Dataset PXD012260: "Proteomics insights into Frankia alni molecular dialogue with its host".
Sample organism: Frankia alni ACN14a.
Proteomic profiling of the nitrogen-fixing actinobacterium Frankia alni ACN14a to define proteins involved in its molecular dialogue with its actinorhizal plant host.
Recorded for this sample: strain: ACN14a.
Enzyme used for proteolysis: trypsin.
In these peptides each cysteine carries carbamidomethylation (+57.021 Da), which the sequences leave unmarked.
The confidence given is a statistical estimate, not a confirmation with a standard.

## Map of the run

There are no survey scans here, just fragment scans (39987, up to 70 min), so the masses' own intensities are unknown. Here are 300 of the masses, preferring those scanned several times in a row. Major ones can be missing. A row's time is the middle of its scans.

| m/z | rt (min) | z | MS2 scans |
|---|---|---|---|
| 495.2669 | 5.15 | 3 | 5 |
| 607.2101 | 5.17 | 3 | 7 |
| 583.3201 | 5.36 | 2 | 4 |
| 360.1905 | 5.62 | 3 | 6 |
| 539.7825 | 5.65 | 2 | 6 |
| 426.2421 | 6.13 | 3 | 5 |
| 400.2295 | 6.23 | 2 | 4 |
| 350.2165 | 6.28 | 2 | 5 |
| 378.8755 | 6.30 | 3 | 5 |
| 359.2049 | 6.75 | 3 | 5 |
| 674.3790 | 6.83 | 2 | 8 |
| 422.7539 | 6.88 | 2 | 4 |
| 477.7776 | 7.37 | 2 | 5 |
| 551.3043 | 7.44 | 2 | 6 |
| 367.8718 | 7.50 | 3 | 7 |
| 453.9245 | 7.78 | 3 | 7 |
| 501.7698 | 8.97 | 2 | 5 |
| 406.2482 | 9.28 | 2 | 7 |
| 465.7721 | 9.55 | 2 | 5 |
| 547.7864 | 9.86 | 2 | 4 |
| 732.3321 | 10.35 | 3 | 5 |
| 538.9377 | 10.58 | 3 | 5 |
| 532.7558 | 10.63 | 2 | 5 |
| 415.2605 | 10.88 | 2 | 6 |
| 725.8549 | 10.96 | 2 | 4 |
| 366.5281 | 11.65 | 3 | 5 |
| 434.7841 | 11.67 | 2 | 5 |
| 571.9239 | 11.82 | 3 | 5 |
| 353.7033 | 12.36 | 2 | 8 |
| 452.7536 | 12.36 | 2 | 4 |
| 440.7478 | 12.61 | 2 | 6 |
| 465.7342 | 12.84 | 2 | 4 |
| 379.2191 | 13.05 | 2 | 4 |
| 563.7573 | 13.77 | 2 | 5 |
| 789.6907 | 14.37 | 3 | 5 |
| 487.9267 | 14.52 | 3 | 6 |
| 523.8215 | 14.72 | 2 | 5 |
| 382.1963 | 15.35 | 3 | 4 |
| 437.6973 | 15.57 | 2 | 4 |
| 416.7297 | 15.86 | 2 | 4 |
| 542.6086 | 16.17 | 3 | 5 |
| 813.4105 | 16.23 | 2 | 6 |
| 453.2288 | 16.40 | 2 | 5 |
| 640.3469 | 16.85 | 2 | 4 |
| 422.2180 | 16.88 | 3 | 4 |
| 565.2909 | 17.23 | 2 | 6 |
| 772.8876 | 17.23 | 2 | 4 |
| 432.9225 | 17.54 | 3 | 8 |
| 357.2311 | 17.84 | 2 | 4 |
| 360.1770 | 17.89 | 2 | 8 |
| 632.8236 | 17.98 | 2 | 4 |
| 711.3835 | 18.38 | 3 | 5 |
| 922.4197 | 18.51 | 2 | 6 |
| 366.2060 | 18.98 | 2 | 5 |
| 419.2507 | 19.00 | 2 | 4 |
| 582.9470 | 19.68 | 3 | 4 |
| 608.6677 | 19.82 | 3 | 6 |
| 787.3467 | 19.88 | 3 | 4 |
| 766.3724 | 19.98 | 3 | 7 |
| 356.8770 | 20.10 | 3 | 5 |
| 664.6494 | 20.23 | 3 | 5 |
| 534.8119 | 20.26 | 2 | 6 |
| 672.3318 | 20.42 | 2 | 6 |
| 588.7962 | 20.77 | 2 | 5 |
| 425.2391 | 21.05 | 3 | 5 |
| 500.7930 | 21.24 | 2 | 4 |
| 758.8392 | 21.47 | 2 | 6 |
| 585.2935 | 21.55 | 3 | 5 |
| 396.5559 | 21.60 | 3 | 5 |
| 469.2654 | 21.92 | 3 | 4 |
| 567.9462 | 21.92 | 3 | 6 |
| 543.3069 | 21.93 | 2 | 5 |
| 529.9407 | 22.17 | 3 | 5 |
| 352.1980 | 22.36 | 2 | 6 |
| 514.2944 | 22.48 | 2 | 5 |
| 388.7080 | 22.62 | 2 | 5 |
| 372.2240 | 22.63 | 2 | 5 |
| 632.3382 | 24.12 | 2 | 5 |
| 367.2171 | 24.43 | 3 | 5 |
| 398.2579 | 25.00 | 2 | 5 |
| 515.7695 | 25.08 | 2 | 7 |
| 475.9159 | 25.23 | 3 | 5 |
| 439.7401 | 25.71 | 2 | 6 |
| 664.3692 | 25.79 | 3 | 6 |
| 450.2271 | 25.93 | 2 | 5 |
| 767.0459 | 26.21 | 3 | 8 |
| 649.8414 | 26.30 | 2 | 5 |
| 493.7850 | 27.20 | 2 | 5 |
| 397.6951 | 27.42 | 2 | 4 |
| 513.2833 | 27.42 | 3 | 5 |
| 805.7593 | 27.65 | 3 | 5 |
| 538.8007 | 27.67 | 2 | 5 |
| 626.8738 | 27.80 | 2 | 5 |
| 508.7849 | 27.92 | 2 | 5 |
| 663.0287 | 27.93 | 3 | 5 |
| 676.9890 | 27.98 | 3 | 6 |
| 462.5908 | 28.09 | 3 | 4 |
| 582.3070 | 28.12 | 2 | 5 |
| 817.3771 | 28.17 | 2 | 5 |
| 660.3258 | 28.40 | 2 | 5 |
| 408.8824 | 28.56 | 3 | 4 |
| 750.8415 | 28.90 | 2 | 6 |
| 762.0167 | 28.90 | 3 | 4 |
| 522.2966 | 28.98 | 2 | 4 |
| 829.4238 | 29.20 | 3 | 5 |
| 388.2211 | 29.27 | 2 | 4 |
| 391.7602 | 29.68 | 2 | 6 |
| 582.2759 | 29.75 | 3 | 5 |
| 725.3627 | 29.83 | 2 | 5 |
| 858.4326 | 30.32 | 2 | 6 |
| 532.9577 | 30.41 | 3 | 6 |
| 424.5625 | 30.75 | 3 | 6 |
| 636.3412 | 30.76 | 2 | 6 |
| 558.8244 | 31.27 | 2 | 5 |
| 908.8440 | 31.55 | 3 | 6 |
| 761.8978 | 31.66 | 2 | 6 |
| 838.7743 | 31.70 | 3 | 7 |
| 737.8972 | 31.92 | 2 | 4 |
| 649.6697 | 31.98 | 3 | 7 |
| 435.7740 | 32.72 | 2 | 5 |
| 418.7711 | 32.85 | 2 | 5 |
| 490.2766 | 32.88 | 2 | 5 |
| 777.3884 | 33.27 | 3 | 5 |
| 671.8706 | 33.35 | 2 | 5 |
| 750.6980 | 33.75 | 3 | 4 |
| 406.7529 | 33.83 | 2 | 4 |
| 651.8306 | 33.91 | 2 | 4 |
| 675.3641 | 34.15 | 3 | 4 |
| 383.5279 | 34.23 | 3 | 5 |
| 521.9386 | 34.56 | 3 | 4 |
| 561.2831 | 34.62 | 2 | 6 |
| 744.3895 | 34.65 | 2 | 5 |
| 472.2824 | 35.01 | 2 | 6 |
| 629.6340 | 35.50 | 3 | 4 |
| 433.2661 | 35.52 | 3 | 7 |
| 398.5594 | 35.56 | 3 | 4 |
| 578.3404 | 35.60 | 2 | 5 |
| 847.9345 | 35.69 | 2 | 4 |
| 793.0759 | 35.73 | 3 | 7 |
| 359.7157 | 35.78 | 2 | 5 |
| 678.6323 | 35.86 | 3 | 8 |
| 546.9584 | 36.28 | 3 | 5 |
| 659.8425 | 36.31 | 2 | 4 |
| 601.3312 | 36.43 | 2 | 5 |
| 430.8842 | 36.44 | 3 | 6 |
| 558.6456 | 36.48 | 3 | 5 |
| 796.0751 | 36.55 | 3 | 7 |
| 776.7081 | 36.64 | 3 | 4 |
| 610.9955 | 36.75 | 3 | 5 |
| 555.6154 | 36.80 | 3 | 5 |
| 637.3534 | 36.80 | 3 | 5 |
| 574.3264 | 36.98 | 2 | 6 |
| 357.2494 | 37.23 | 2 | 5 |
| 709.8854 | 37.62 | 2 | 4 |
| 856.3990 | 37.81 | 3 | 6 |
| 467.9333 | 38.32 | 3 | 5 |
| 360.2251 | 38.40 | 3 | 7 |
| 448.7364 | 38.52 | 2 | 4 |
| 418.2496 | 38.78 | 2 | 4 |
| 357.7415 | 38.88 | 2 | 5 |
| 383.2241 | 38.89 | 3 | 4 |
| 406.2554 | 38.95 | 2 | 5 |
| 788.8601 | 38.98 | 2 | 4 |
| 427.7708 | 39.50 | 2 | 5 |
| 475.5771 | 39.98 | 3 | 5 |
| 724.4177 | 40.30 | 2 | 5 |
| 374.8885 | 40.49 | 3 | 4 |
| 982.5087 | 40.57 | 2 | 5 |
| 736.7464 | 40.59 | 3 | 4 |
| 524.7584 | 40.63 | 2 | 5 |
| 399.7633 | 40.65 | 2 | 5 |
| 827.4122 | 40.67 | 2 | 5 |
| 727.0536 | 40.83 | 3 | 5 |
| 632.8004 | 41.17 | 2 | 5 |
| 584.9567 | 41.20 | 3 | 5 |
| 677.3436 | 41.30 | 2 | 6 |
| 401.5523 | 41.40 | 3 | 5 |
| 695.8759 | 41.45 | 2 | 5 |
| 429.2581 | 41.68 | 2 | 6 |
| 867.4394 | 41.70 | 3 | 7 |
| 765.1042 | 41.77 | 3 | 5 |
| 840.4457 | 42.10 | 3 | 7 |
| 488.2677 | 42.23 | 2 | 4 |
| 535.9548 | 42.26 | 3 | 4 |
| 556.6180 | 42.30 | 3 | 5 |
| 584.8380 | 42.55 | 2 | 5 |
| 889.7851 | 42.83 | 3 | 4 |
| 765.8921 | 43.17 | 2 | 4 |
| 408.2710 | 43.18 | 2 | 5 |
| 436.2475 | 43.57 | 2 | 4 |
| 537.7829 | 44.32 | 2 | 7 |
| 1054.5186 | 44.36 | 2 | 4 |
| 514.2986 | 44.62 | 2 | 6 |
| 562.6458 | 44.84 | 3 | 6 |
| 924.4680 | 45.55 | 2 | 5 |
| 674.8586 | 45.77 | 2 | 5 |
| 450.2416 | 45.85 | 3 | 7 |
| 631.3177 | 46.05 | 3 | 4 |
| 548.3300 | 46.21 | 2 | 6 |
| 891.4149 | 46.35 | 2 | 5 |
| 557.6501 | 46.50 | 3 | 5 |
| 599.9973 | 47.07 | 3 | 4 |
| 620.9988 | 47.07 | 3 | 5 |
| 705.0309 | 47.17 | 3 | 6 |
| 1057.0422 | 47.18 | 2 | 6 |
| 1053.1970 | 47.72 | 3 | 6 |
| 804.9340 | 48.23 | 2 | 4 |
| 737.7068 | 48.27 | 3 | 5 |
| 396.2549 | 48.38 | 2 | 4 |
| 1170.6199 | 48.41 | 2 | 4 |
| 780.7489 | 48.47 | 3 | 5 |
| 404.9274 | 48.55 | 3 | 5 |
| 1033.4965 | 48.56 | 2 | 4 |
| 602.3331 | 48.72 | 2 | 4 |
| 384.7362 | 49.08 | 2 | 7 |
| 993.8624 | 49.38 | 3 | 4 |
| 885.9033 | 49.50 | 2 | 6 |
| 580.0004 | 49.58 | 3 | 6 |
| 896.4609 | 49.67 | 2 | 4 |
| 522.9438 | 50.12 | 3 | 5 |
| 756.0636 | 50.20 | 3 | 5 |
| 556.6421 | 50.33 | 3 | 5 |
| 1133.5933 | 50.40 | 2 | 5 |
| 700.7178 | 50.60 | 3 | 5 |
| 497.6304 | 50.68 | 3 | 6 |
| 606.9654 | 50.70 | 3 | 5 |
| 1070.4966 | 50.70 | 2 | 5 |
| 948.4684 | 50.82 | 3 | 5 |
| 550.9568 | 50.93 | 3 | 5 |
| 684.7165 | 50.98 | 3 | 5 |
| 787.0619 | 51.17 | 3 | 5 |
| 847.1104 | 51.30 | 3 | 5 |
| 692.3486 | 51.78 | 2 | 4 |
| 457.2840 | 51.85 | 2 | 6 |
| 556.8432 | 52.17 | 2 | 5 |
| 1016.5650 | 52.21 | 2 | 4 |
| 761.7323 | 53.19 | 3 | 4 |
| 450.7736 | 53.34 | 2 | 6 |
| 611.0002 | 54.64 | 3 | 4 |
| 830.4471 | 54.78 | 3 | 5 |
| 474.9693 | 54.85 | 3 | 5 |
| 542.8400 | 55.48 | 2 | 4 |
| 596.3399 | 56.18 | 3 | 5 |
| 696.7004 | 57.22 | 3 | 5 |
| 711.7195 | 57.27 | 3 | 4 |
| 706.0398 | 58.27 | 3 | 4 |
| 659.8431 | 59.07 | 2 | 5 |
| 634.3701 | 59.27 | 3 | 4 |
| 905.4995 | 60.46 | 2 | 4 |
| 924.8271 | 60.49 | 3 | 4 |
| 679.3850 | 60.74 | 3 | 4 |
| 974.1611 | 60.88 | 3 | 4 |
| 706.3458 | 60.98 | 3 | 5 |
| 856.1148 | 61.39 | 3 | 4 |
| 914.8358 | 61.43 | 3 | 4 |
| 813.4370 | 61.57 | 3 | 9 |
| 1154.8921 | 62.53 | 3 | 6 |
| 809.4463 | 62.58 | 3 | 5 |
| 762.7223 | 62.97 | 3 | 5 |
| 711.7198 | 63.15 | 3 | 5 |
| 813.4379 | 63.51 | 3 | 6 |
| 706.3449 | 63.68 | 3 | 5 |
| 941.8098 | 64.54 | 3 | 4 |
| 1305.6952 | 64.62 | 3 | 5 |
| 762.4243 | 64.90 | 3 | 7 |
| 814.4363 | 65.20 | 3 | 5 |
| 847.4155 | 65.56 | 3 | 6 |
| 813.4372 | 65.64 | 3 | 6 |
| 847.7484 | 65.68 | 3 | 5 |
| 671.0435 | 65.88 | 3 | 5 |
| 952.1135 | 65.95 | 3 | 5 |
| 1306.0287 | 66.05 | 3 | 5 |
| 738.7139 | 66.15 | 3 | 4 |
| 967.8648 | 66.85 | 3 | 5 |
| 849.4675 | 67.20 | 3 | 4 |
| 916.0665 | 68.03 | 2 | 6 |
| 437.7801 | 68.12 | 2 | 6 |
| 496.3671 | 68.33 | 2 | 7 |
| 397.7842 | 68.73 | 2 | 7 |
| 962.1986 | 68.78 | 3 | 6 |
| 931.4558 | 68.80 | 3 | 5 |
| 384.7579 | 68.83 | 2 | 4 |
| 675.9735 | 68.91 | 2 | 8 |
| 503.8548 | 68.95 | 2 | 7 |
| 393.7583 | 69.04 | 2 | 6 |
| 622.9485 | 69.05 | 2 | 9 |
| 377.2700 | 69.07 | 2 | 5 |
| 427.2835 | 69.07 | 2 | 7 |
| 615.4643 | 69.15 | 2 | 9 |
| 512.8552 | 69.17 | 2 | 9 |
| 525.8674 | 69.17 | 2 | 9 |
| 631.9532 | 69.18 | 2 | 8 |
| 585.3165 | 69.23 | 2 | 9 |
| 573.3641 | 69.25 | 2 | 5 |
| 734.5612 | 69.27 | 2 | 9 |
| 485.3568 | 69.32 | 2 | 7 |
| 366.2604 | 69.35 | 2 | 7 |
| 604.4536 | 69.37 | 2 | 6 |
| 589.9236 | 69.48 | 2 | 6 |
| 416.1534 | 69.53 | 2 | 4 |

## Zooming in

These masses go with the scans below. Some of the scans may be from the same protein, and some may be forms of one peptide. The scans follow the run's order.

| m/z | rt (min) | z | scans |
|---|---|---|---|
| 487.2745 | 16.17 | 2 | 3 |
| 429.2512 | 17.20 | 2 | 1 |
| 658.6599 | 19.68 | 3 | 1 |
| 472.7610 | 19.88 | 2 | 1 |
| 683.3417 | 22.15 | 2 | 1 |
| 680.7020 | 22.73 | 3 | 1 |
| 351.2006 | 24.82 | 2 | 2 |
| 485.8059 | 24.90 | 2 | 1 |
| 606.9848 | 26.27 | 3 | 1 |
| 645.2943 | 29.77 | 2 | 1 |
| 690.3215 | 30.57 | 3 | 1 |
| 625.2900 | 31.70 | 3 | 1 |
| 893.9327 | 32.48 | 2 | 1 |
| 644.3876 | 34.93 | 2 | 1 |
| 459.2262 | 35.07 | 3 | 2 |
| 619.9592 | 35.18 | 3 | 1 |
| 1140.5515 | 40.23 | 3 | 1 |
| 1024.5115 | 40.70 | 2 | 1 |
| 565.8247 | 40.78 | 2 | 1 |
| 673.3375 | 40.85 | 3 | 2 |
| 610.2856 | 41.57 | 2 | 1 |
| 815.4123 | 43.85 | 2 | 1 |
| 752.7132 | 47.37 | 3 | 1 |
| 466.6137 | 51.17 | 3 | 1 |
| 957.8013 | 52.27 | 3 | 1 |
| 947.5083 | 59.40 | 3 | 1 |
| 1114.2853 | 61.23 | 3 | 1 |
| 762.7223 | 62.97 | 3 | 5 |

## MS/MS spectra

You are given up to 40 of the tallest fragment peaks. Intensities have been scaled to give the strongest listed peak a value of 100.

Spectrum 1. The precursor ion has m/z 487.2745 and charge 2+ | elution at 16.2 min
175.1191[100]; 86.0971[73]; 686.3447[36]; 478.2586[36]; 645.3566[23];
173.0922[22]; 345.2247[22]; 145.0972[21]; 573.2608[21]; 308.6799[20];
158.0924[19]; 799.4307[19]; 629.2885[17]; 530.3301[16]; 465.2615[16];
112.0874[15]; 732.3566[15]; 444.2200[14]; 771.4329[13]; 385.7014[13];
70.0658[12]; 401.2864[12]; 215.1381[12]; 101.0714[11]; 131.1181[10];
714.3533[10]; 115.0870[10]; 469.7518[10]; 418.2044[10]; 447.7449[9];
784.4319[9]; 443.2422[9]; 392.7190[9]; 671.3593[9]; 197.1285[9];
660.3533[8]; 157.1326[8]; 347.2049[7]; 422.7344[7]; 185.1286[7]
Best hit: ATRDELIR
Assignment confidence: 99%
Fragment matches: [(86.0971, "imm L/I"), (112.0874, "imm R-NH3"), (145.0972, "a2"), (158.0924, "y1-NH3"), (173.0922, "b2"), (175.1191, "y1"), (392.7190, "y6-NH3(2+)"), (401.2864, "y3"), (443.2422, "y7-NH3(2+)"), (444.2200, "b4"), (530.3301, "y4"), (573.2608, "b5"), (645.3566, "y5"), (686.3447, "b6"), (771.4329, "a7"), (784.4319, "y6-NH3"), (799.4307, "b7")]

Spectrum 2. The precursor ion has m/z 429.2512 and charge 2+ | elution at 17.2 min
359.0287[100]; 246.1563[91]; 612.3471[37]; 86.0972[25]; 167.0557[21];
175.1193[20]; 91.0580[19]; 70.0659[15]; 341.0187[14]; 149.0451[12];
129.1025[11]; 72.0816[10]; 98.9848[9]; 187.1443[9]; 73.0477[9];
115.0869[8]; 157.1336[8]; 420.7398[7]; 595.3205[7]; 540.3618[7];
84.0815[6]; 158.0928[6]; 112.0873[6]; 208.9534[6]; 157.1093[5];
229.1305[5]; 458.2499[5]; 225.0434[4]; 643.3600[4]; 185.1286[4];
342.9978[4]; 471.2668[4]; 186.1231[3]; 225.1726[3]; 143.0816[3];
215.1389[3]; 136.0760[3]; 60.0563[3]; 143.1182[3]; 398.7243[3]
Best hit: RLGLGDAR
Assignment confidence: 85%
Fragment matches: [(86.0972, "imm L/I"), (112.0873, "imm R-NH3"), (157.1093, "y1-H2O"), (158.0928, "y1-NH3"), (175.1193, "y1"), (229.1305, "y2-NH3"), (246.1563, "y2"), (420.7398, "precursor-NH3(2+)"), (595.3205, "b6-NH3"), (612.3471, "b6")]

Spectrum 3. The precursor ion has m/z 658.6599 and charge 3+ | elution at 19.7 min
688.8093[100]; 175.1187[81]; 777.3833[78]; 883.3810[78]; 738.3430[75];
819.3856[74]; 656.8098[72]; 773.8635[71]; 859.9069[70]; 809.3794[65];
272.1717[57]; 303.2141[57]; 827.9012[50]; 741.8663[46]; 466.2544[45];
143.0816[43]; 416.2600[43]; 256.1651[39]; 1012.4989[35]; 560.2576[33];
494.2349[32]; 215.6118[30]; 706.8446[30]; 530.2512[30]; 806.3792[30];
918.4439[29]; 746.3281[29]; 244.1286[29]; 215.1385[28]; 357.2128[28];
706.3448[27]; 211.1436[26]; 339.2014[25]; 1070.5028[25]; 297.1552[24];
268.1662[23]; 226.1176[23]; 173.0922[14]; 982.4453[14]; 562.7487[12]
Best hit: AALTAAVGAEHVHTDAHM(ox)R
Assignment confidence: 99%
Fragment matches: [(143.0816, "b2"), (173.0922, "TA internal"), (175.1187, "y1"), (215.1385, "LT internal"), (226.1176, "TAA-H2O internal"), (244.1286, "TAA internal"), (256.1651, "b3"), (339.2014, "b4-H2O"), (357.2128, "b4"), (466.2544, "y4-CH4SO"), (530.2512, "y4"), (560.2576, "y9(2+)"), (656.8098, "y12-CH4SO(2+)"), (688.8093, "y12(2+)"), (706.3448, "y13-CH4SO(2+)"), (706.8446, "y13-CH4SO(2+)+i"), (738.3430, "y13(2+)"), (741.8663, "y14-CH4SO(2+)"), (746.3281, "y6"), (773.8635, "y14(2+)"), (777.3833, "y15-CH4SO(2+)"), (809.3794, "y15(2+)"), (819.3856, "y7-CH4SO"), (827.9012, "y16-CH4SO(2+)"), (859.9069, "y16(2+)"), (883.3810, "y7"), (982.4453, "y8")]

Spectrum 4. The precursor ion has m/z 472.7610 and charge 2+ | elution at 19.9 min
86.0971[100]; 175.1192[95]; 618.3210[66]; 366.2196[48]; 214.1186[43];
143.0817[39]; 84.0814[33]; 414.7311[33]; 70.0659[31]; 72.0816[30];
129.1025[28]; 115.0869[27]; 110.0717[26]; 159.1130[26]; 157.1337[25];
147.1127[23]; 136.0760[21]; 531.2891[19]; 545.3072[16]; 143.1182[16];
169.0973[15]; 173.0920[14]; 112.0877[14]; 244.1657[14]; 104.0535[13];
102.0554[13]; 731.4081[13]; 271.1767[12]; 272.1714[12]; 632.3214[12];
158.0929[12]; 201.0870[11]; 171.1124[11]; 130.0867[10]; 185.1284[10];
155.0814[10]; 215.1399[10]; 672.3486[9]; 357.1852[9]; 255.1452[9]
Best hit: AAAISGAVER
Assignment confidence: 99%
Fragment matches: [(72.0816, "imm V"), (86.0971, "imm L/I"), (102.0554, "imm E"), (112.0877, "imm R-NH3"), (115.0869, "a2"), (143.0817, "b2"), (143.1182, "AV-CO internal"), (157.1337, "AI-CO internal"), (158.0929, "y1-NH3"), (171.1124, "AV internal"), (175.1192, "y1"), (185.1284, "AI internal"), (214.1186, "b3"), (531.2891, "y5"), (618.3210, "y6"), (731.4081, "y7")]

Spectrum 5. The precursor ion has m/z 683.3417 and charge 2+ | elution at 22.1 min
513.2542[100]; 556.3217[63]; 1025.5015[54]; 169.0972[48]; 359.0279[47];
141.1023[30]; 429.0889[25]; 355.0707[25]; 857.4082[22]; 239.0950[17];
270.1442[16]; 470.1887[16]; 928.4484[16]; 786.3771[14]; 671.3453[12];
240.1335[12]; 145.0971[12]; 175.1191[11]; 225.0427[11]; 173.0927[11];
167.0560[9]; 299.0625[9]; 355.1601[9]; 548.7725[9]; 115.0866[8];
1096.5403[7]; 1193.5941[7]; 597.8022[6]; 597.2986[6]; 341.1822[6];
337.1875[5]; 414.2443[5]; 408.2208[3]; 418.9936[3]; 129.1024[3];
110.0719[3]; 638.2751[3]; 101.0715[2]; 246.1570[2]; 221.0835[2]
Best hit: TAPAPAADDPAAAAR
Assignment confidence: 99%
Fragment matches: [(141.1023, "AP-CO internal"), (145.0971, "a2"), (169.0972, "AP internal"), (173.0927, "b2"), (175.1191, "y1"), (240.1335, "APA internal"), (246.1570, "y2"), (270.1442, "b3"), (337.1875, "APAP internal"), (341.1822, "b4"), (355.1601, "PAAD internal"), (470.1887, "PAADD internal"), (513.2542, "y11(2+)"), (548.7725, "y12(2+)"), (556.3217, "y6"), (597.2986, "y13(2+)"), (597.8022, "y13(2+)+i"), (671.3453, "y7"), (786.3771, "y8"), (857.4082, "y9"), (928.4484, "y10"), (1025.5015, "y11"), (1096.5403, "y12"), (1193.5941, "y13")]

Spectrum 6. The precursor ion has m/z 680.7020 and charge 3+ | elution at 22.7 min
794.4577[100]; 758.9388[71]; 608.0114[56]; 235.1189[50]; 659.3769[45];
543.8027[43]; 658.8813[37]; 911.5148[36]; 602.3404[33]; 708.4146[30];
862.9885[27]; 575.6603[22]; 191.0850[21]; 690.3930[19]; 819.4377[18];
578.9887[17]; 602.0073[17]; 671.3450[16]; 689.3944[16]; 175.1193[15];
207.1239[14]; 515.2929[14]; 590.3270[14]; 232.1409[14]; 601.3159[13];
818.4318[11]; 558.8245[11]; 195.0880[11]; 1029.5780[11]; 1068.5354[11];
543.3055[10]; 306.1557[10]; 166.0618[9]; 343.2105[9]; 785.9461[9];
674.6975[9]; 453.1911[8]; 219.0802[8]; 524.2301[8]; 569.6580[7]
Best hit: M(ox)APHATVLSGPAAIAHRPAR
Assignment confidence: 99%
Fragment matches: [(175.1193, "y1"), (191.0850, "a2"), (207.1239, "PH-CO internal"), (219.0802, "b2"), (235.1189, "PH internal"), (306.1557, "APH internal"), (343.2105, "y3"), (453.1911, "b4"), (524.2301, "b5"), (558.8245, "y11(2+)"), (575.6603, "y17(3+)"), (602.3404, "y12(2+)"), (608.0114, "y18(3+)"), (658.8813, "y13(2+)"), (659.3769, "y13(2+)+i"), (674.6975, "precursor-H2O(3+)"), (708.4146, "y14(2+)"), (758.9388, "y15(2+)"), (785.9461, "y16-NH3(2+)"), (794.4577, "y16(2+)"), (862.9885, "y17(2+)"), (911.5148, "y18(2+)")]

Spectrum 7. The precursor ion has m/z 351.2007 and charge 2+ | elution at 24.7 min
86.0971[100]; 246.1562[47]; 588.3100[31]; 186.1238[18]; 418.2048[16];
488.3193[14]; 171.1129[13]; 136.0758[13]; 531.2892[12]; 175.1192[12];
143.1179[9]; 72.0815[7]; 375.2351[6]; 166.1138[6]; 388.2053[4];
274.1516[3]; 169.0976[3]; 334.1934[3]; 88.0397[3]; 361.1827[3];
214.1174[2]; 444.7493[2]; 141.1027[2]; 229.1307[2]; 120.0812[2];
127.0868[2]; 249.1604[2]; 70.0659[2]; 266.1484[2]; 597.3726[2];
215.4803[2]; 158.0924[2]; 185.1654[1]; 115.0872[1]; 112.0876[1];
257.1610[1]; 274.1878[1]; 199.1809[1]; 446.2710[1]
Best hit: LGLGDAR
Assignment confidence: 99%
Fragment matches: [(86.0971, "imm L/I"), (88.0397, "imm D"), (112.0876, "imm R-NH3"), (143.1179, "a2"), (158.0924, "y1-NH3"), (171.1129, "b2"), (175.1192, "y1"), (229.1307, "y2-NH3"), (246.1562, "y2"), (266.1484, "y5(2+)"), (361.1827, "y3"), (418.2048, "y4"), (531.2892, "y5"), (588.3100, "y6")]

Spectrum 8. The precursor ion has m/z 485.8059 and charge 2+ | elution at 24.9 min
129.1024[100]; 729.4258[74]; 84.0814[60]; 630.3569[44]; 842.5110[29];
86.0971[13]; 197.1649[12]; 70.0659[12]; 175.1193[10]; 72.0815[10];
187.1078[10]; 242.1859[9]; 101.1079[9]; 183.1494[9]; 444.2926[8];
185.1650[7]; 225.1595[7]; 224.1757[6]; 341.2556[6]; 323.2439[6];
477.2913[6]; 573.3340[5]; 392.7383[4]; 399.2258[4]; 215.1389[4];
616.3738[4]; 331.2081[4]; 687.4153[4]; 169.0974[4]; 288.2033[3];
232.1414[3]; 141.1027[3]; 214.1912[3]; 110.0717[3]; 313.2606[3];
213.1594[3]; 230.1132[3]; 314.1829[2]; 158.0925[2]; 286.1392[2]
Best hit: KLVGEIVGR
Assignment confidence: 99%
Fragment matches: [(72.0815, "imm V"), (84.0814, "imm K-NH3"), (86.0971, "imm L/I"), (101.1079, "a1"), (158.0925, "y1-NH3"), (175.1193, "y1"), (185.1650, "LV-CO internal"), (213.1594, "LV internal"), (214.1912, "a2"), (224.1757, "b2-H2O"), (225.1595, "b2-NH3"), (232.1414, "y2"), (242.1859, "b2"), (286.1392, "VGE internal"), (313.2606, "a3"), (314.1829, "y3-NH3"), (323.2439, "b3-H2O"), (331.2081, "y3"), (341.2556, "b3"), (399.2258, "LVGE internal"), (444.2926, "y4"), (477.2913, "precursor-NH3(2+)"), (573.3340, "y5"), (630.3569, "y6"), (729.4258, "y7"), (842.5110, "y8")]

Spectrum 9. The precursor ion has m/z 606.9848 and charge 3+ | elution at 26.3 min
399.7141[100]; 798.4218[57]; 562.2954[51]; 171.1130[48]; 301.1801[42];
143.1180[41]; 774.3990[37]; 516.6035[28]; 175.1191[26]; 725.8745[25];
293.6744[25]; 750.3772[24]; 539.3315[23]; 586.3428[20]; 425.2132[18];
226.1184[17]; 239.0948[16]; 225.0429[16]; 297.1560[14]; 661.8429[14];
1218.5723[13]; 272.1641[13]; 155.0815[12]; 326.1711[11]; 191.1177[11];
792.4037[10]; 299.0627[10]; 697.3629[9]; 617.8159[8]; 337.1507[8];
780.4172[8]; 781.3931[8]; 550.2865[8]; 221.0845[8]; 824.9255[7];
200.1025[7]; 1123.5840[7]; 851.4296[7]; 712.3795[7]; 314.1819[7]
Best hit: AVTPGAAQPIDPDTGRPR
Assignment confidence: 99%
Fragment matches: [(143.1180, "a2"), (155.0815, "PG internal"), (171.1130, "b2"), (175.1191, "y1"), (200.1025, "AQ internal"), (226.1184, "QP internal"), (272.1641, "b3"), (293.6744, "y5(2+)"), (297.1560, "AQP internal"), (326.1711, "PID internal"), (399.7141, "y7(2+)"), (425.2132, "PGAAQ internal"), (516.6035, "y15(3+)"), (550.2865, "y16(3+)"), (562.2954, "y10(2+)"), (586.3428, "y5"), (617.8159, "y11-NH3(2+)"), (661.8429, "y12(2+)"), (697.3629, "y13(2+)"), (725.8745, "y14(2+)"), (774.3990, "b16(2+)"), (780.4172, "y7-H2O"), (781.3931, "y7-NH3"), (798.4218, "y7"), (824.9255, "y16(2+)"), (1123.5840, "y10")]

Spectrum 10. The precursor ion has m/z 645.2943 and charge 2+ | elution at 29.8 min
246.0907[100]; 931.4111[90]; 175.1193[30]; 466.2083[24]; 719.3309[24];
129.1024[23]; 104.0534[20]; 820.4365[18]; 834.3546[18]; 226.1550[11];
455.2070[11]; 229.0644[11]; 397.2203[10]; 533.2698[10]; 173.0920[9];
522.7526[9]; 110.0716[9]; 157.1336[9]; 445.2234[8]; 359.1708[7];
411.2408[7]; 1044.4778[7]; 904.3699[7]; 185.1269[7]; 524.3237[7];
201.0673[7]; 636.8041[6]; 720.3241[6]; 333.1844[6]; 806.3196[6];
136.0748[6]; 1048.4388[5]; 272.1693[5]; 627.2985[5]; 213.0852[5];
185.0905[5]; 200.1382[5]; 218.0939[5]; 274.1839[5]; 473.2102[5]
Best hit: MNLPDGEAEASR
Assignment confidence: 99%
Fragment matches: [(104.0534, "imm M"), (175.1193, "y1"), (185.0905, "PD-CO internal"), (213.0852, "PD internal"), (218.0939, "a2"), (229.0644, "b2-NH3"), (246.0907, "b2"), (333.1844, "y3"), (359.1708, "b3"), (466.2083, "y9(2+)"), (522.7526, "y10(2+)"), (533.2698, "y5"), (719.3309, "y7"), (834.3546, "y8"), (931.4111, "y9"), (1044.4778, "y10")]

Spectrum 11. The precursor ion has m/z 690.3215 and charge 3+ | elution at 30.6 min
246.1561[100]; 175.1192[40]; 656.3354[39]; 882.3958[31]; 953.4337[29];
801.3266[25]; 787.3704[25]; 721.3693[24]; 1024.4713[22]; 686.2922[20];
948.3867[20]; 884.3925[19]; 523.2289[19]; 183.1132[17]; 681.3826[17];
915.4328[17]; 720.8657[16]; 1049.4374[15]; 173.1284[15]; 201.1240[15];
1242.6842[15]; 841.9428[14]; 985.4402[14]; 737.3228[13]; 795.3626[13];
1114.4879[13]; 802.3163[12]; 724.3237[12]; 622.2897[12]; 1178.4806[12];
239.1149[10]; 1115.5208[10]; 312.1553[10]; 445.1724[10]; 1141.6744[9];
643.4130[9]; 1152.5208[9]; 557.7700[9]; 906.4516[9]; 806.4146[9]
Best hit: RLEQEMQQAASAQEYER via the M+2 peak
Assignment confidence: 85%
Not ruled out: RLEQEMQQ(deam)AASAQEYER via the M+1 peak, 5%
The extra dalton could be deamidation or an isotope peak.
Fragment matches (top candidate): [(175.1192, "y1"), (557.7700, "b9(2+)"), (656.3354, "b5"), (724.3237, "y5"), (787.3704, "b6"), (795.3626, "y6"), (882.3958, "y7"), (915.4328, "b7"), (953.4337, "y8"), (1024.4713, "y9"), (1152.5208, "y10")]

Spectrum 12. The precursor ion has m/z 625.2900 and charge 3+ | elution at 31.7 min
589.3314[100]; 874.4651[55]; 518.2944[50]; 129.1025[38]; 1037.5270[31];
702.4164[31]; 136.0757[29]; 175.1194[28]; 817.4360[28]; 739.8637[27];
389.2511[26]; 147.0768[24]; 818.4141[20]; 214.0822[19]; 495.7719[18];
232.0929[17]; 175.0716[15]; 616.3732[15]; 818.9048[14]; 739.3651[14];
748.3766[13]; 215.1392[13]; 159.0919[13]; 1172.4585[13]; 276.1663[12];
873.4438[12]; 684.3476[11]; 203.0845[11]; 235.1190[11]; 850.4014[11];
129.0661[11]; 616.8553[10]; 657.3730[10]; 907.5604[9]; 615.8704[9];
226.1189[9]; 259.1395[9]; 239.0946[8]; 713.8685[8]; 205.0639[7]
Best hit: SSGM(ox)QSDKYGDIAEITR
Assignment confidence: 99%
Fragment matches: [(136.0757, "imm Y"), (147.0768, "a2"), (175.0716, "b2"), (175.1194, "y1"), (205.0639, "GM(ox) internal"), (214.0822, "b3-H2O"), (215.1392, "IT internal"), (232.0929, "b3"), (259.1395, "y2-NH3"), (276.1663, "y2"), (389.2511, "y3"), (518.2944, "y4"), (589.3314, "y5"), (684.3476, "y12(2+)"), (702.4164, "y6"), (739.3651, "y13-H2O(2+)"), (739.8637, "y13-NH3(2+)"), (748.3766, "y13(2+)"), (817.4360, "y7"), (850.4014, "y15(2+)"), (874.4651, "y8"), (1037.5270, "y9"), (1172.4585, "b11")]

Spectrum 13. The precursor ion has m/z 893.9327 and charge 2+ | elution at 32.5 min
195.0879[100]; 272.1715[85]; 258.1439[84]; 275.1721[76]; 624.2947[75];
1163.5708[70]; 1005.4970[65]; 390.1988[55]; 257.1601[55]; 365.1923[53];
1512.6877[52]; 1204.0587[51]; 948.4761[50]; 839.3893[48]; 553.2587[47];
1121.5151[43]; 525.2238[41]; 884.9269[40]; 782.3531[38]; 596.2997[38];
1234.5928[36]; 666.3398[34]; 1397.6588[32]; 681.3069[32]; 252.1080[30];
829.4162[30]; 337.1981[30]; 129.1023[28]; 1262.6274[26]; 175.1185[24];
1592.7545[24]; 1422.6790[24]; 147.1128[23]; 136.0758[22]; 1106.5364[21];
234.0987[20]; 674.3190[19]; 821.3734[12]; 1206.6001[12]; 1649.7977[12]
Best hit: HGGLCVGTGPGQLYDQK
Assignment confidence: 99%
Fragment matches: [(129.1023, "y1-H2O"), (136.0758, "imm Y"), (147.1128, "y1"), (195.0879, "b2"), (234.0987, "b3-H2O"), (252.1080, "b3"), (257.1601, "y2-H2O"), (258.1439, "y2-NH3"), (275.1721, "y2"), (337.1981, "a4"), (365.1923, "b4"), (390.1988, "y3"), (525.2238, "b5"), (553.2587, "y4"), (596.2997, "a6"), (624.2947, "b6"), (666.3398, "y5"), (681.3069, "b7"), (782.3531, "b8"), (821.3734, "b9-H2O"), (839.3893, "b9"), (884.9269, "precursor-H2O(2+)"), (948.4761, "y8"), (1005.4970, "y9"), (1106.5364, "y10"), (1121.5151, "b12"), (1163.5708, "y11"), (1206.6001, "a13"), (1234.5928, "b13"), (1262.6274, "y12"), (1397.6588, "b14"), (1422.6790, "y13"), (1512.6877, "b15"), (1592.7545, "y15"), (1649.7977, "y16")]

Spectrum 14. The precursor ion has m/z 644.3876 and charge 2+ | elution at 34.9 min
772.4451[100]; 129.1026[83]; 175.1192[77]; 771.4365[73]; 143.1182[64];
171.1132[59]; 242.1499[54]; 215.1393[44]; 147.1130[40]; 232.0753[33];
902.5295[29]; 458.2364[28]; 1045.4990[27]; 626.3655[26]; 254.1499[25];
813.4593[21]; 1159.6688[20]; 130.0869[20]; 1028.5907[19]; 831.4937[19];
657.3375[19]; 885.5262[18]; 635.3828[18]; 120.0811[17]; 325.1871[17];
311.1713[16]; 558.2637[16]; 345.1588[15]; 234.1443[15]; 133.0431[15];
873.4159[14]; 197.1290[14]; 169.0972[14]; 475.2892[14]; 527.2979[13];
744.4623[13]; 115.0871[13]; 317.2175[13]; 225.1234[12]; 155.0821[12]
Best hit: KGSLASGLVSAGLK
Assignment confidence: 99%
Fragment matches: [(129.1026, "y1-H2O"), (130.0869, "y1-NH3"), (147.1130, "y1"), (169.0972, "b2-NH3"), (317.2175, "y3"), (475.2892, "y5"), (635.3828, "precursor-H2O(2+)"), (744.4623, "y8"), (831.4937, "y9"), (902.5295, "y10"), (1159.6688, "y13")]

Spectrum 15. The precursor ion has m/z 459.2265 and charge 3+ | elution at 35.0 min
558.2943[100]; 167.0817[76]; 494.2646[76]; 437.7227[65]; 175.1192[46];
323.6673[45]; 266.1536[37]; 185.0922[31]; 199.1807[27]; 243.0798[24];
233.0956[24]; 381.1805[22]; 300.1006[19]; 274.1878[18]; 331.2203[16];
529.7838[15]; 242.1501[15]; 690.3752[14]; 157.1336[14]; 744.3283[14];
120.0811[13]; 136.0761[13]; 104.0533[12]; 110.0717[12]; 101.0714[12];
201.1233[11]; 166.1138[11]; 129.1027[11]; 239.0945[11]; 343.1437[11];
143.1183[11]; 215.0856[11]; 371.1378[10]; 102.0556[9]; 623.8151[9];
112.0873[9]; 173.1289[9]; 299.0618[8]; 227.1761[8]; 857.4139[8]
Best hit: EMGALLDDAERR
Assignment confidence: 99%
Fragment matches: [(102.0556, "a1"), (104.0533, "imm M"), (112.0873, "imm R-NH3"), (166.1138, "y2(2+)"), (175.1192, "y1"), (199.1807, "LL-CO internal"), (227.1761, "LL internal"), (233.0956, "a2"), (242.1501, "GAL internal"), (243.0798, "b2-H2O"), (266.1536, "y4(2+)"), (300.1006, "b3-H2O"), (323.6673, "y5(2+)"), (331.2203, "y2"), (371.1378, "b4-H2O"), (381.1805, "y6(2+)"), (437.7227, "y7(2+)"), (494.2646, "y8(2+)"), (529.7838, "y9(2+)"), (558.2943, "y10(2+)"), (623.8151, "y11(2+)"), (744.3283, "y6-NH3"), (857.4139, "y7-NH3")]

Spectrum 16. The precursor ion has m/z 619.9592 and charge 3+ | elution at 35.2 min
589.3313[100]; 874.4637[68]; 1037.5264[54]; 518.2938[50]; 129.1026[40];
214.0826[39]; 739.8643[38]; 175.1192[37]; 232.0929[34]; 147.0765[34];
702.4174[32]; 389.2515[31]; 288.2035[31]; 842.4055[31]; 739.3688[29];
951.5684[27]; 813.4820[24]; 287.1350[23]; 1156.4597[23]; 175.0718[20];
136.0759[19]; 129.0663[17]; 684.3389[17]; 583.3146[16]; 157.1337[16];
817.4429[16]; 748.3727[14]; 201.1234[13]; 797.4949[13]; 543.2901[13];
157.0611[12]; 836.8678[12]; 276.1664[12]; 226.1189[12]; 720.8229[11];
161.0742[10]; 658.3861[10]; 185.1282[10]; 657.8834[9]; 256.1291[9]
Compared with scan 12, the neutral mass is about 15.99 Da lighter. The peaks in common include that scan's y4, y5, y6, y7, y8, y9, y12(2+) and y13(2+). Moved by the same mass, divided by the ion's charge: scan 12's b11 to 1156.4597, y15(2+) to 842.4055.
Best hit: SSGMQSDKYGDIAEITR
Assignment confidence: 99%
Fragment matches: [(136.0759, "imm Y"), (147.0765, "a2"), (157.0611, "b2-H2O"), (157.1337, "IA-CO internal"), (175.0718, "b2"), (175.1192, "y1"), (185.1282, "IA internal"), (214.0826, "b3-H2O"), (232.0929, "b3"), (276.1664, "y2"), (389.2515, "y3"), (518.2938, "y4"), (583.3146, "y10(2+)"), (589.3313, "y5"), (684.3389, "y12(2+)"), (702.4174, "y6"), (739.3688, "y13-H2O(2+)"), (739.8643, "y13-NH3(2+)"), (748.3727, "y13(2+)"), (817.4429, "y7"), (842.4055, "y15(2+)"), (874.4637, "y8"), (1037.5264, "y9"), (1156.4597, "b11")]

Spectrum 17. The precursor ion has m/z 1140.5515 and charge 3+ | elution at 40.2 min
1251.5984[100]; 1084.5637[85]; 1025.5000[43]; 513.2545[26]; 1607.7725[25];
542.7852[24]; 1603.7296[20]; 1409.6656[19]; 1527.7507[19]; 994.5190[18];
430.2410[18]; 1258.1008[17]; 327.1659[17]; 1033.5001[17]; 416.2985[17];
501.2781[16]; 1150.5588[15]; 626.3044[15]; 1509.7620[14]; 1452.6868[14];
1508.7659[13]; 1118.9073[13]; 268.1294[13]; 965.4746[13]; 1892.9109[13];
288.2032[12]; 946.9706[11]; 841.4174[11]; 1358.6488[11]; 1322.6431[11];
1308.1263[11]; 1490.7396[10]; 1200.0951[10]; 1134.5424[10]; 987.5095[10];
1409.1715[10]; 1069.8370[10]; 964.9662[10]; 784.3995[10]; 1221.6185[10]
Best hit: VLDGESTTTDVAYHGVDTSTFHPPTEEDKLR via the M+2 peak
Assignment confidence: 90%
Fragment matches: [(288.2032, "y2"), (416.2985, "y3"), (542.7852, "y9(2+)"), (964.9662, "y17(2+)"), (965.4746, "y17(2+)+i"), (987.5095, "y8"), (1033.5001, "y18(2+)"), (1084.5637, "y9"), (1150.5588, "y20(2+)"), (1200.0951, "y21(2+)"), (1221.6185, "y10"), (1308.1263, "y23(2+)"), (1358.6488, "y24(2+)"), (1409.1715, "y25(2+)"), (1409.6656, "y25(2+)+i"), (1452.6868, "y26(2+)")]

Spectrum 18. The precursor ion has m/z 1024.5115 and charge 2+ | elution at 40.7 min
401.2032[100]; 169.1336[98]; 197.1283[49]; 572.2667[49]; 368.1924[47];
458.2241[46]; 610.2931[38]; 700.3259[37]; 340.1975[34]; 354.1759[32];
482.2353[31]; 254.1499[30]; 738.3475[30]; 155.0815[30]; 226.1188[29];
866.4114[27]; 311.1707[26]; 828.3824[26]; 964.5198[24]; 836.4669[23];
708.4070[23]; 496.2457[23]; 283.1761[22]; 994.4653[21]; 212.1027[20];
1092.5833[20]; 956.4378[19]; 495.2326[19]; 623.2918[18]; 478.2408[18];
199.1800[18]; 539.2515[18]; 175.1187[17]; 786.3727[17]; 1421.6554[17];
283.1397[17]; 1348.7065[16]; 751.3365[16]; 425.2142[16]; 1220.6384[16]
Best hit: IIPGAGAGAGAGAGAGAGAGAGGGPVGE
Assignment confidence: 90%
Fragment matches: [(199.1800, "a2"), (212.1027, "GGP internal"), (226.1188, "PGA internal"), (254.1499, "GPV internal"), (283.1397, "PGAG internal"), (311.1707, "GGPV internal"), (354.1759, "PGAGA internal"), (401.2032, "y4"), (458.2241, "y5"), (572.2667, "y7"), (700.3259, "y9"), (708.4070, "b9"), (828.3824, "y11"), (836.4669, "b11"), (956.4378, "y13"), (964.5198, "b13"), (1092.5833, "b15"), (1220.6384, "b17"), (1348.7065, "b19")]

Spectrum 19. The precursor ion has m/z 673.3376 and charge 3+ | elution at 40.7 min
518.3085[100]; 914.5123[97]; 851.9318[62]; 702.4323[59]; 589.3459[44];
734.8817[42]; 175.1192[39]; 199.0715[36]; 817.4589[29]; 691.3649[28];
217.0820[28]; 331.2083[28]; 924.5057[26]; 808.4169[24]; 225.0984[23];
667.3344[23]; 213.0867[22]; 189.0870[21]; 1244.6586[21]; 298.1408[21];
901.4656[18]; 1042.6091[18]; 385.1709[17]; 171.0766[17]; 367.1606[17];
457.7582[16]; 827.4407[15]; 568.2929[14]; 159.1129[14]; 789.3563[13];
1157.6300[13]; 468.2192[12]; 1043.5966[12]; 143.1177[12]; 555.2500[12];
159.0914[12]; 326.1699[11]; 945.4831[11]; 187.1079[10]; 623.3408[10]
Best hit: ESVSFSHSDKPDLAPFVR
Assignment confidence: 99%
Fragment matches: [(159.1129, "SV-CO internal"), (175.1192, "y1"), (187.1079, "SV internal"), (189.0870, "a2"), (199.0715, "b2-H2O"), (213.0867, "PD internal"), (217.0820, "b2"), (225.0984, "SH internal"), (298.1408, "b3-H2O"), (326.1699, "PDL internal"), (385.1709, "b4-H2O"), (457.7582, "y8(2+)"), (468.2192, "HSDK internal"), (518.3085, "y4"), (568.2929, "y15(3+)"), (589.3459, "y5"), (667.3344, "precursor-H2O(3+)"), (691.3649, "y12(2+)"), (702.4323, "y6"), (734.8817, "y13(2+)"), (808.4169, "y14(2+)"), (817.4589, "y7"), (851.9318, "y15(2+)"), (901.4656, "y16(2+)"), (914.5123, "y8"), (1042.6091, "y9"), (1157.6300, "y10"), (1244.6586, "y11")]

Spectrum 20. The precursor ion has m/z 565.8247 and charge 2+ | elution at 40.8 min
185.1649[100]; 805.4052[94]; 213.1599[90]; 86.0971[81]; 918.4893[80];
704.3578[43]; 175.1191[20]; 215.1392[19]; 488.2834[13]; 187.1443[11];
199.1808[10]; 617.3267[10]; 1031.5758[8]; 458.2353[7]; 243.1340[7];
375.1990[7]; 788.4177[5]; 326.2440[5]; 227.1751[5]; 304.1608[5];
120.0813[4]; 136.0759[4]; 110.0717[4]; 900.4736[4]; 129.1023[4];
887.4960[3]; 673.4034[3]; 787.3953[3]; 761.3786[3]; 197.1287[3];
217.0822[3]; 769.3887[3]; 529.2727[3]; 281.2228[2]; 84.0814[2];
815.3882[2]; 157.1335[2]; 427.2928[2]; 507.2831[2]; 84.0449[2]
Best hit: VLITSELAER
Assignment confidence: 99%
Fragment matches: [(84.0449, "imm E-H2O"), (86.0971, "imm L/I"), (175.1191, "y1"), (185.1649, "a2"), (187.1443, "IT-CO internal"), (197.1287, "IT-H2O internal"), (199.1808, "LI-CO internal"), (213.1599, "b2"), (215.1392, "IT internal"), (217.0822, "SE internal"), (227.1751, "LI internal"), (243.1340, "EL internal"), (304.1608, "y2"), (326.2440, "b3"), (375.1990, "y3"), (427.2928, "b4"), (488.2834, "y4"), (507.2831, "y9-H2O(2+)"), (617.3267, "y5"), (704.3578, "y6"), (787.3953, "y7-H2O"), (805.4052, "y7"), (900.4736, "y8-H2O"), (918.4893, "y8"), (1031.5758, "y9")]

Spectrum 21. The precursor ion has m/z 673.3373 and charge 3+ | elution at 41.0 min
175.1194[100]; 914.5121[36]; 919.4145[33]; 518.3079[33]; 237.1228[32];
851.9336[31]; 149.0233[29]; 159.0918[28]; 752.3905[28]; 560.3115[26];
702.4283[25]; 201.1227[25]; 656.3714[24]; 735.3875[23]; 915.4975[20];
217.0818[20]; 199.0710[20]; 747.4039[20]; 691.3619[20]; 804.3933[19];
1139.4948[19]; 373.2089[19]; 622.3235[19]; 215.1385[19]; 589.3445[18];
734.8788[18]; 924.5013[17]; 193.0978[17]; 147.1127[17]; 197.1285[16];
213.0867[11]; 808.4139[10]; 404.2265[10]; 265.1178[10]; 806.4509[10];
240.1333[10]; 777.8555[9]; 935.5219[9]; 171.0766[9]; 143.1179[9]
The same precursor as scan 19 and at about the same time. Recurring here: that scan's y4, y5, y6, y8, y12(2+), y13(2+), y14(2+) and y15(2+).
Best hit: ESVSFSHSDKPDLAPFVR
Assignment confidence: 99%
Fragment matches: [(175.1194, "y1"), (199.0710, "b2-H2O"), (217.0818, "b2"), (404.2265, "y3-NH3"), (518.3079, "y4"), (589.3445, "y5"), (691.3619, "y12(2+)"), (702.4283, "y6"), (734.8788, "y13(2+)"), (808.4139, "y14(2+)"), (851.9336, "y15(2+)"), (914.5121, "y8")]

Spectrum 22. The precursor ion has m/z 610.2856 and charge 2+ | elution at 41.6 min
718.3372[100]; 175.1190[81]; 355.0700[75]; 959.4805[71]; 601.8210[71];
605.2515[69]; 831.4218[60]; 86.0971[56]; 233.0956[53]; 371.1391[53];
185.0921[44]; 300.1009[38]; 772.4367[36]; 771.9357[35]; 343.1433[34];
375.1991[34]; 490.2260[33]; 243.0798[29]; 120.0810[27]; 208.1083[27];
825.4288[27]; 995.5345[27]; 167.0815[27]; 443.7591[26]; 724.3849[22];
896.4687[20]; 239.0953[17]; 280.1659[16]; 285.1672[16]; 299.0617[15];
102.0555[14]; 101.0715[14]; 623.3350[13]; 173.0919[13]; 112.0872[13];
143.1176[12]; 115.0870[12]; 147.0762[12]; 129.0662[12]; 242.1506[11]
Best hit: EMGALLDDAER
Assignment confidence: 99%
Fragment matches: [(86.0971, "imm L/I"), (101.0715, "GA-CO internal"), (102.0555, "a1"), (112.0872, "imm R-NH3"), (129.0662, "GA internal"), (175.1190, "y1"), (233.0956, "a2"), (242.1506, "GAL internal"), (243.0798, "b2-H2O"), (300.1009, "b3-H2O"), (371.1391, "b4-H2O"), (375.1991, "y3"), (490.2260, "y4"), (605.2515, "y5"), (718.3372, "y6"), (831.4218, "y7"), (959.4805, "y9")]
Likely interfering peptide: QPVATTMAFVR/2 at m/z 610.83, with y5 623.3350, y6 724.3849, y7 825.4288, y8 896.4687, y9 995.5345

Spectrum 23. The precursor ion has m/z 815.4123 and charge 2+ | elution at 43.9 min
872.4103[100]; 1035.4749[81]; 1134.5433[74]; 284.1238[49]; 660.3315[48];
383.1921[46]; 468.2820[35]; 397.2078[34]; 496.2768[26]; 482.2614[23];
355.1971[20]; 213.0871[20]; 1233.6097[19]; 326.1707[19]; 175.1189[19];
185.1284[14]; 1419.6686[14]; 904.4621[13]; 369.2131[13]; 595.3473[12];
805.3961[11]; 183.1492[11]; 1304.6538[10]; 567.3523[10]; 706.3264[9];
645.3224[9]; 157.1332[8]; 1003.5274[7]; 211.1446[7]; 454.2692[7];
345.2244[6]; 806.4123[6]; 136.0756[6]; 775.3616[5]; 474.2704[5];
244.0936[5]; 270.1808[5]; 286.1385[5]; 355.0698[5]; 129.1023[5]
Best hit: LPDAVVYPDGEEAVR
Assignment confidence: 99%
Fragment matches: [(136.0756, "imm Y"), (175.1189, "y1"), (183.1492, "a2"), (211.1446, "b2"), (213.0871, "PD internal"), (270.1808, "AVV internal"), (284.1238, "PDA internal"), (286.1385, "DAV internal"), (326.1707, "b3"), (345.2244, "y3"), (369.2131, "a4"), (383.1921, "PDAV internal"), (397.2078, "b4"), (468.2820, "a5"), (474.2704, "y4"), (482.2614, "PDAVV internal"), (496.2768, "b5"), (567.3523, "a6"), (595.3473, "b6"), (645.3224, "PDAVVY internal"), (660.3315, "y6"), (775.3616, "y7"), (806.4123, "precursor-H2O(2+)"), (872.4103, "y8"), (1035.4749, "y9"), (1134.5433, "y10"), (1233.6097, "y11"), (1304.6538, "y12"), (1419.6686, "y13")]

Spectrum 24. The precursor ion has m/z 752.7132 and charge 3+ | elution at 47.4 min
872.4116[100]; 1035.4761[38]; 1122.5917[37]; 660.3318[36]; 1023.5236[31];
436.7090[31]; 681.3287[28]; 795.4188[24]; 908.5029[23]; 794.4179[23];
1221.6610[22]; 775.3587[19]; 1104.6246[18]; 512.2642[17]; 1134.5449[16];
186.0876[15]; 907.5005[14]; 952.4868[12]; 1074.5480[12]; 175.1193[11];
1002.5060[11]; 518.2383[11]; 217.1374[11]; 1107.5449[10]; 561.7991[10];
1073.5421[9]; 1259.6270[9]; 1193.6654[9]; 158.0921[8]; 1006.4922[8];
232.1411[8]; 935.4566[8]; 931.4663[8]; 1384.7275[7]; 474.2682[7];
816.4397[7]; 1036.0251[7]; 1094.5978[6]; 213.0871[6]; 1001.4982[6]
Compared with scan 23, the neutral mass is about 626.31 Da heavier. Recurring here: scan 23's y1, y4, y6, y7, y8, y9 and y10. Moved by the same mass: that scan's b3 to 952.4868 (b9 here), b4 to 1023.5236 (b10 here), b5 to 1122.5917 (b11 here), b6 to 1221.6610 (b12 here).
Best hit: NADLGRLPDAVVYPDGEEAVR
Assignment confidence: 99%
Fragment matches: [(158.0921, "a2"), (175.1193, "y1"), (186.0876, "b2"), (213.0871, "PD internal"), (436.7090, "y8(2+)"), (474.2682, "y4"), (512.2642, "b10(2+)"), (518.2383, "y9(2+)"), (561.7991, "b11(2+)"), (660.3318, "y6"), (775.3587, "y7"), (872.4116, "y8"), (935.4566, "b9-NH3"), (952.4868, "b9"), (1006.4922, "b10-NH3"), (1023.5236, "b10"), (1035.4761, "y9"), (1036.0251, "y19(2+)"), (1094.5978, "a11"), (1122.5917, "b11"), (1134.5449, "y10"), (1193.6654, "a12"), (1221.6610, "b12"), (1384.7275, "b13")]

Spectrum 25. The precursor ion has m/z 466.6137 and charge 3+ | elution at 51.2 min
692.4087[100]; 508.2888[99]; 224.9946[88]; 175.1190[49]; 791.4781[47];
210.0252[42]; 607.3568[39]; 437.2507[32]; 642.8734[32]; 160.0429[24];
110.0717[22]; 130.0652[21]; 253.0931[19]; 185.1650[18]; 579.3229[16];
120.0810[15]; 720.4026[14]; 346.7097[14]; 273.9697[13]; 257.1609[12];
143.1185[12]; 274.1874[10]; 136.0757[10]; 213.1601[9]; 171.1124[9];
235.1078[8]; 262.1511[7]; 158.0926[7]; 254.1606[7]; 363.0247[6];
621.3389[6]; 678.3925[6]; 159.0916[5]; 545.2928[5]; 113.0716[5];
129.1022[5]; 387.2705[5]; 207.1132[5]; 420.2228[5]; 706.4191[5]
Best hit: LPRPLDVVAYVR
Assignment confidence: 99%
Fragment matches: [(136.0757, "imm Y"), (143.1185, "VA-CO internal"), (158.0926, "y1-NH3"), (171.1124, "VA internal"), (175.1190, "y1"), (207.1132, "AY-CO internal"), (235.1078, "AY internal"), (254.1606, "PR internal"), (257.1609, "y2-NH3"), (274.1874, "y2"), (346.7097, "b6(2+)"), (420.2228, "y3-NH3"), (437.2507, "y3"), (508.2888, "y4"), (579.3229, "PRPLD internal"), (607.3568, "y5"), (642.8734, "y11(2+)"), (678.3925, "PRPLDV internal"), (692.4087, "b6"), (706.4191, "y6"), (791.4781, "b7")]

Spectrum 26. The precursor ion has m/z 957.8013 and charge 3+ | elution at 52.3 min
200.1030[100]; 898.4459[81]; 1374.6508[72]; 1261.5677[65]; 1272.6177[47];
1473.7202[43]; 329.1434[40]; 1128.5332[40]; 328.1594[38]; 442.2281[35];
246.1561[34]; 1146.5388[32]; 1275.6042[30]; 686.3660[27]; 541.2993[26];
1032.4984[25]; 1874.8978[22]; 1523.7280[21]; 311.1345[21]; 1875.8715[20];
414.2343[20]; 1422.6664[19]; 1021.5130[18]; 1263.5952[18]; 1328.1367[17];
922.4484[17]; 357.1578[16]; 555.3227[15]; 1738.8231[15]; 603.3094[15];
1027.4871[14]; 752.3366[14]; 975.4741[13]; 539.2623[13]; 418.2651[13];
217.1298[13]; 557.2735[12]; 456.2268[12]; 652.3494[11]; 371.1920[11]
Best hit: AQQPVCVTIHDVTFFTEPDMHTAVK
Assignment confidence: 99%
Fragment matches: [(200.1030, "b2"), (311.1345, "b3-NH3"), (328.1594, "b3"), (357.1578, "PVC internal"), (418.2651, "y4"), (456.2268, "PVCV internal"), (555.3227, "y5"), (557.2735, "PVCVT internal"), (686.3660, "y6"), (898.4459, "y8"), (1027.4871, "y9"), (1128.5332, "y10"), (1263.5952, "y22-H2O(2+)"), (1272.6177, "y22(2+)"), (1275.6042, "y11"), (1328.1367, "y23-NH3(2+)"), (1422.6664, "y12"), (1523.7280, "y13"), (1874.8978, "y16")]

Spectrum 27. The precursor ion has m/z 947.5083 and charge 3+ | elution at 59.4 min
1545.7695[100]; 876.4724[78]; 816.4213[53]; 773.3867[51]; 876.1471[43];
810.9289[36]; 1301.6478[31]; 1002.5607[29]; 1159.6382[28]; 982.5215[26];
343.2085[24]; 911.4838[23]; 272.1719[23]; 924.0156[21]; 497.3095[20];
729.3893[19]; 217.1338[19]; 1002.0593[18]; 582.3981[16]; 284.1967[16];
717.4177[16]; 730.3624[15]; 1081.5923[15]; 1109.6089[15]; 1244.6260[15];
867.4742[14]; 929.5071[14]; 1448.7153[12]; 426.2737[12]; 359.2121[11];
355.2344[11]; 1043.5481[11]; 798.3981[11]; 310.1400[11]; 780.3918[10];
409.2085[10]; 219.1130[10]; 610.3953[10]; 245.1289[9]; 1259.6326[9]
Best hit: AVLAAALDADAVVIPFGGGSNISGSLEAPR via the M+2 peak
Assignment confidence: 99%
Fragment matches: [(217.1338, "PF-CO internal"), (245.1289, "PF internal"), (272.1719, "y2"), (284.1967, "b3"), (343.2085, "y3"), (355.2344, "b4"), (426.2737, "b5"), (497.3095, "b6"), (582.3981, "a7"), (610.3953, "b7"), (729.3893, "y7"), (773.3867, "y16(2+)"), (816.4213, "y8"), (911.4838, "b10"), (929.5071, "y9"), (982.5215, "b11"), (1043.5481, "y10"), (1081.5923, "b12"), (1244.6260, "y13"), (1301.6478, "y14"), (1448.7153, "y15"), (1545.7695, "y16")]

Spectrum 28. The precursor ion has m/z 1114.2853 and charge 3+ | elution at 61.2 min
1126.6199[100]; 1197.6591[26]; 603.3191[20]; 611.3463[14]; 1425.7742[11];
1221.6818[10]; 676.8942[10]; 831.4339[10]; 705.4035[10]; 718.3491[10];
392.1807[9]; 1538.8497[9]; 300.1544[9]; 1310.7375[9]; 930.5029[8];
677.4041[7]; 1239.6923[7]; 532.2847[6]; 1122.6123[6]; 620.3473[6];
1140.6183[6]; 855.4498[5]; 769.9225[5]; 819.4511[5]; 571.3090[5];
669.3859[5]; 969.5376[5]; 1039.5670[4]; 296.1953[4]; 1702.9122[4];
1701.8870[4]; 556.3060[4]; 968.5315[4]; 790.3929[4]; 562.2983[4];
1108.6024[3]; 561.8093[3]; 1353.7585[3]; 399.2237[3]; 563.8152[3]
Best hit: unassigned

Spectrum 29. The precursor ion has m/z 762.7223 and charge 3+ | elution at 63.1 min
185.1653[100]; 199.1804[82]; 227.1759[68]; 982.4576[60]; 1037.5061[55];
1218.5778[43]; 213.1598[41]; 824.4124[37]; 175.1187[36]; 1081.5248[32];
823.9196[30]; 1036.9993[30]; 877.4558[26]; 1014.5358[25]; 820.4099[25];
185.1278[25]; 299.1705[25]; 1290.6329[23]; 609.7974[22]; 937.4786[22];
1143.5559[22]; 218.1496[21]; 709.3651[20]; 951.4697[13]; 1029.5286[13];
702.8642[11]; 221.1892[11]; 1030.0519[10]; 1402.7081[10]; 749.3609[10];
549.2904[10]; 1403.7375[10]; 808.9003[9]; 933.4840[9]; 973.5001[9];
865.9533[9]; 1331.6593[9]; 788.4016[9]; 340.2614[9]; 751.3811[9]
Best hit: unknown

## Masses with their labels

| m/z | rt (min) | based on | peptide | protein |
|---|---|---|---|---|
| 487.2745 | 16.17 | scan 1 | ATRDELIR | Glycosyl transferase (Q0RRA6) |
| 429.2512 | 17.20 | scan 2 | RLGLGDAR | Glycosyl transferase (Q0RRA6) |
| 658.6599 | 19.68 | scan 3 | AALTAAVGAEHVHTDAHM(ox)R | FAD-binding PCMH-type domain-containing protein (Q0RM07) |
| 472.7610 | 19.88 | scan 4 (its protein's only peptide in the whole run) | AAAISGAVER | Acyl-CoA dehydrogenase (Q0RK13) (rests on one peptide) |
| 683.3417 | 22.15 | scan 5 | TAPAPAADDPAAAAR | uvrC |
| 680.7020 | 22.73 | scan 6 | M(ox)APHATVLSGPAAIAHRPAR | Glycosyl transferase (Q0RRA6) |
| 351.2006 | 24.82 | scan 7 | LGLGDAR | Glycosyl transferase (Q0RRA6) |
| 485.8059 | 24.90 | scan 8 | KLVGEIVGR | FAD-binding PCMH-type domain-containing protein (Q0RM07) |
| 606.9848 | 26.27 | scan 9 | AVTPGAAQPIDPDTGRPR | uvrC |
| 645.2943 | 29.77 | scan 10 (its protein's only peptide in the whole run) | MNLPDGEAEASR | Poly(3-hydroxybutyrate) depolymerase (Q0RE54) (rests on one peptide) |
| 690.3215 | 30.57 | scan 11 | RLEQEMQQAASAQEYER via the M+2 peak | uvrC |
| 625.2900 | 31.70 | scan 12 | SSGM(ox)QSDKYGDIAEITR | FAD-binding PCMH-type domain-containing protein (Q0RM07) |
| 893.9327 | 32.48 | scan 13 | HGGLCVGTGPGQLYDQK | FAD-binding PCMH-type domain-containing protein (Q0RM07) |
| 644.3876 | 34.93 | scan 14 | KGSLASGLVSAGLK | FAD-binding PCMH-type domain-containing protein (Q0RM07) |
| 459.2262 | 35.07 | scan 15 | EMGALLDDAERR | Glycosyl transferase (Q0RRA6) |
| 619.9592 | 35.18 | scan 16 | SSGMQSDKYGDIAEITR | FAD-binding PCMH-type domain-containing protein (Q0RM07) |
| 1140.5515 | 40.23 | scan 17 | VLDGESTTTDVAYHGVDTSTFHPPTEEDKLR via the M+2 peak | Glycosyl transferase (Q0RRA6) |
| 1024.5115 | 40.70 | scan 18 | IIPGAGAGAGAGAGAGAGAGAGGGPVGE | FAD-binding PCMH-type domain-containing protein (Q0RM07) |
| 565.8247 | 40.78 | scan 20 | VLITSELAER | tRNA adenosine deaminase-associated protein (Q0RSZ3) |
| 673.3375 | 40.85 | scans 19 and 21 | ESVSFSHSDKPDLAPFVR | FAD-binding PCMH-type domain-containing protein (Q0RM07) |
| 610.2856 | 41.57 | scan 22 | EMGALLDDAER | Glycosyl transferase (Q0RRA6) |
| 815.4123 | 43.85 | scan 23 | LPDAVVYPDGEEAVR | FAD-binding PCMH-type domain-containing protein (Q0RM07) |
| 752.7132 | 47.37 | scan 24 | NADLGRLPDAVVYPDGEEAVR | FAD-binding PCMH-type domain-containing protein (Q0RM07) |
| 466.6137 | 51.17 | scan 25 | LPRPLDVVAYVR | lipB |
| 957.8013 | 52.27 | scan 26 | AQQPVCVTIHDVTFFTEPDMHTAVK | Glycosyl transferase (Q0RRA6) |
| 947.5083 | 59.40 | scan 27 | AVLAAALDADAVVIPFGGGSNISGSLEAPR via the M+2 peak | FAD-binding PCMH-type domain-containing protein (Q0RM07) |
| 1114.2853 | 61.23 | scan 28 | unknown | - |
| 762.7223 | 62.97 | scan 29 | unknown | - |

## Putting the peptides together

- Scans 1, 2, 6, 7, 15, 17, 22 and 26: 8 peptides of Glycosyl transferase (FRAAL1253, Q0RRA6). These scans cover residues 48-67, 98-122, 146-184, 188-195 and 327-338 of its 372 residues.
- Scans 3, 8, 12, 13, 14, 16, 18, 19, 21, 23, 24 and 27: 10 peptides of FAD-binding PCMH-type domain-containing protein (FRAAL2801, Q0RM07). These scans cover residues 29-46, 79-97, 114-164, 233-249, 349-362, 395-420 and 568-595 of its 595 residues.
- Scans 5, 9 and 11: 3 peptides of UvrABC system protein C (uvrC, Q0RH00). These scans cover residues 213-229, 573-590 and 777-791 of its 802 residues.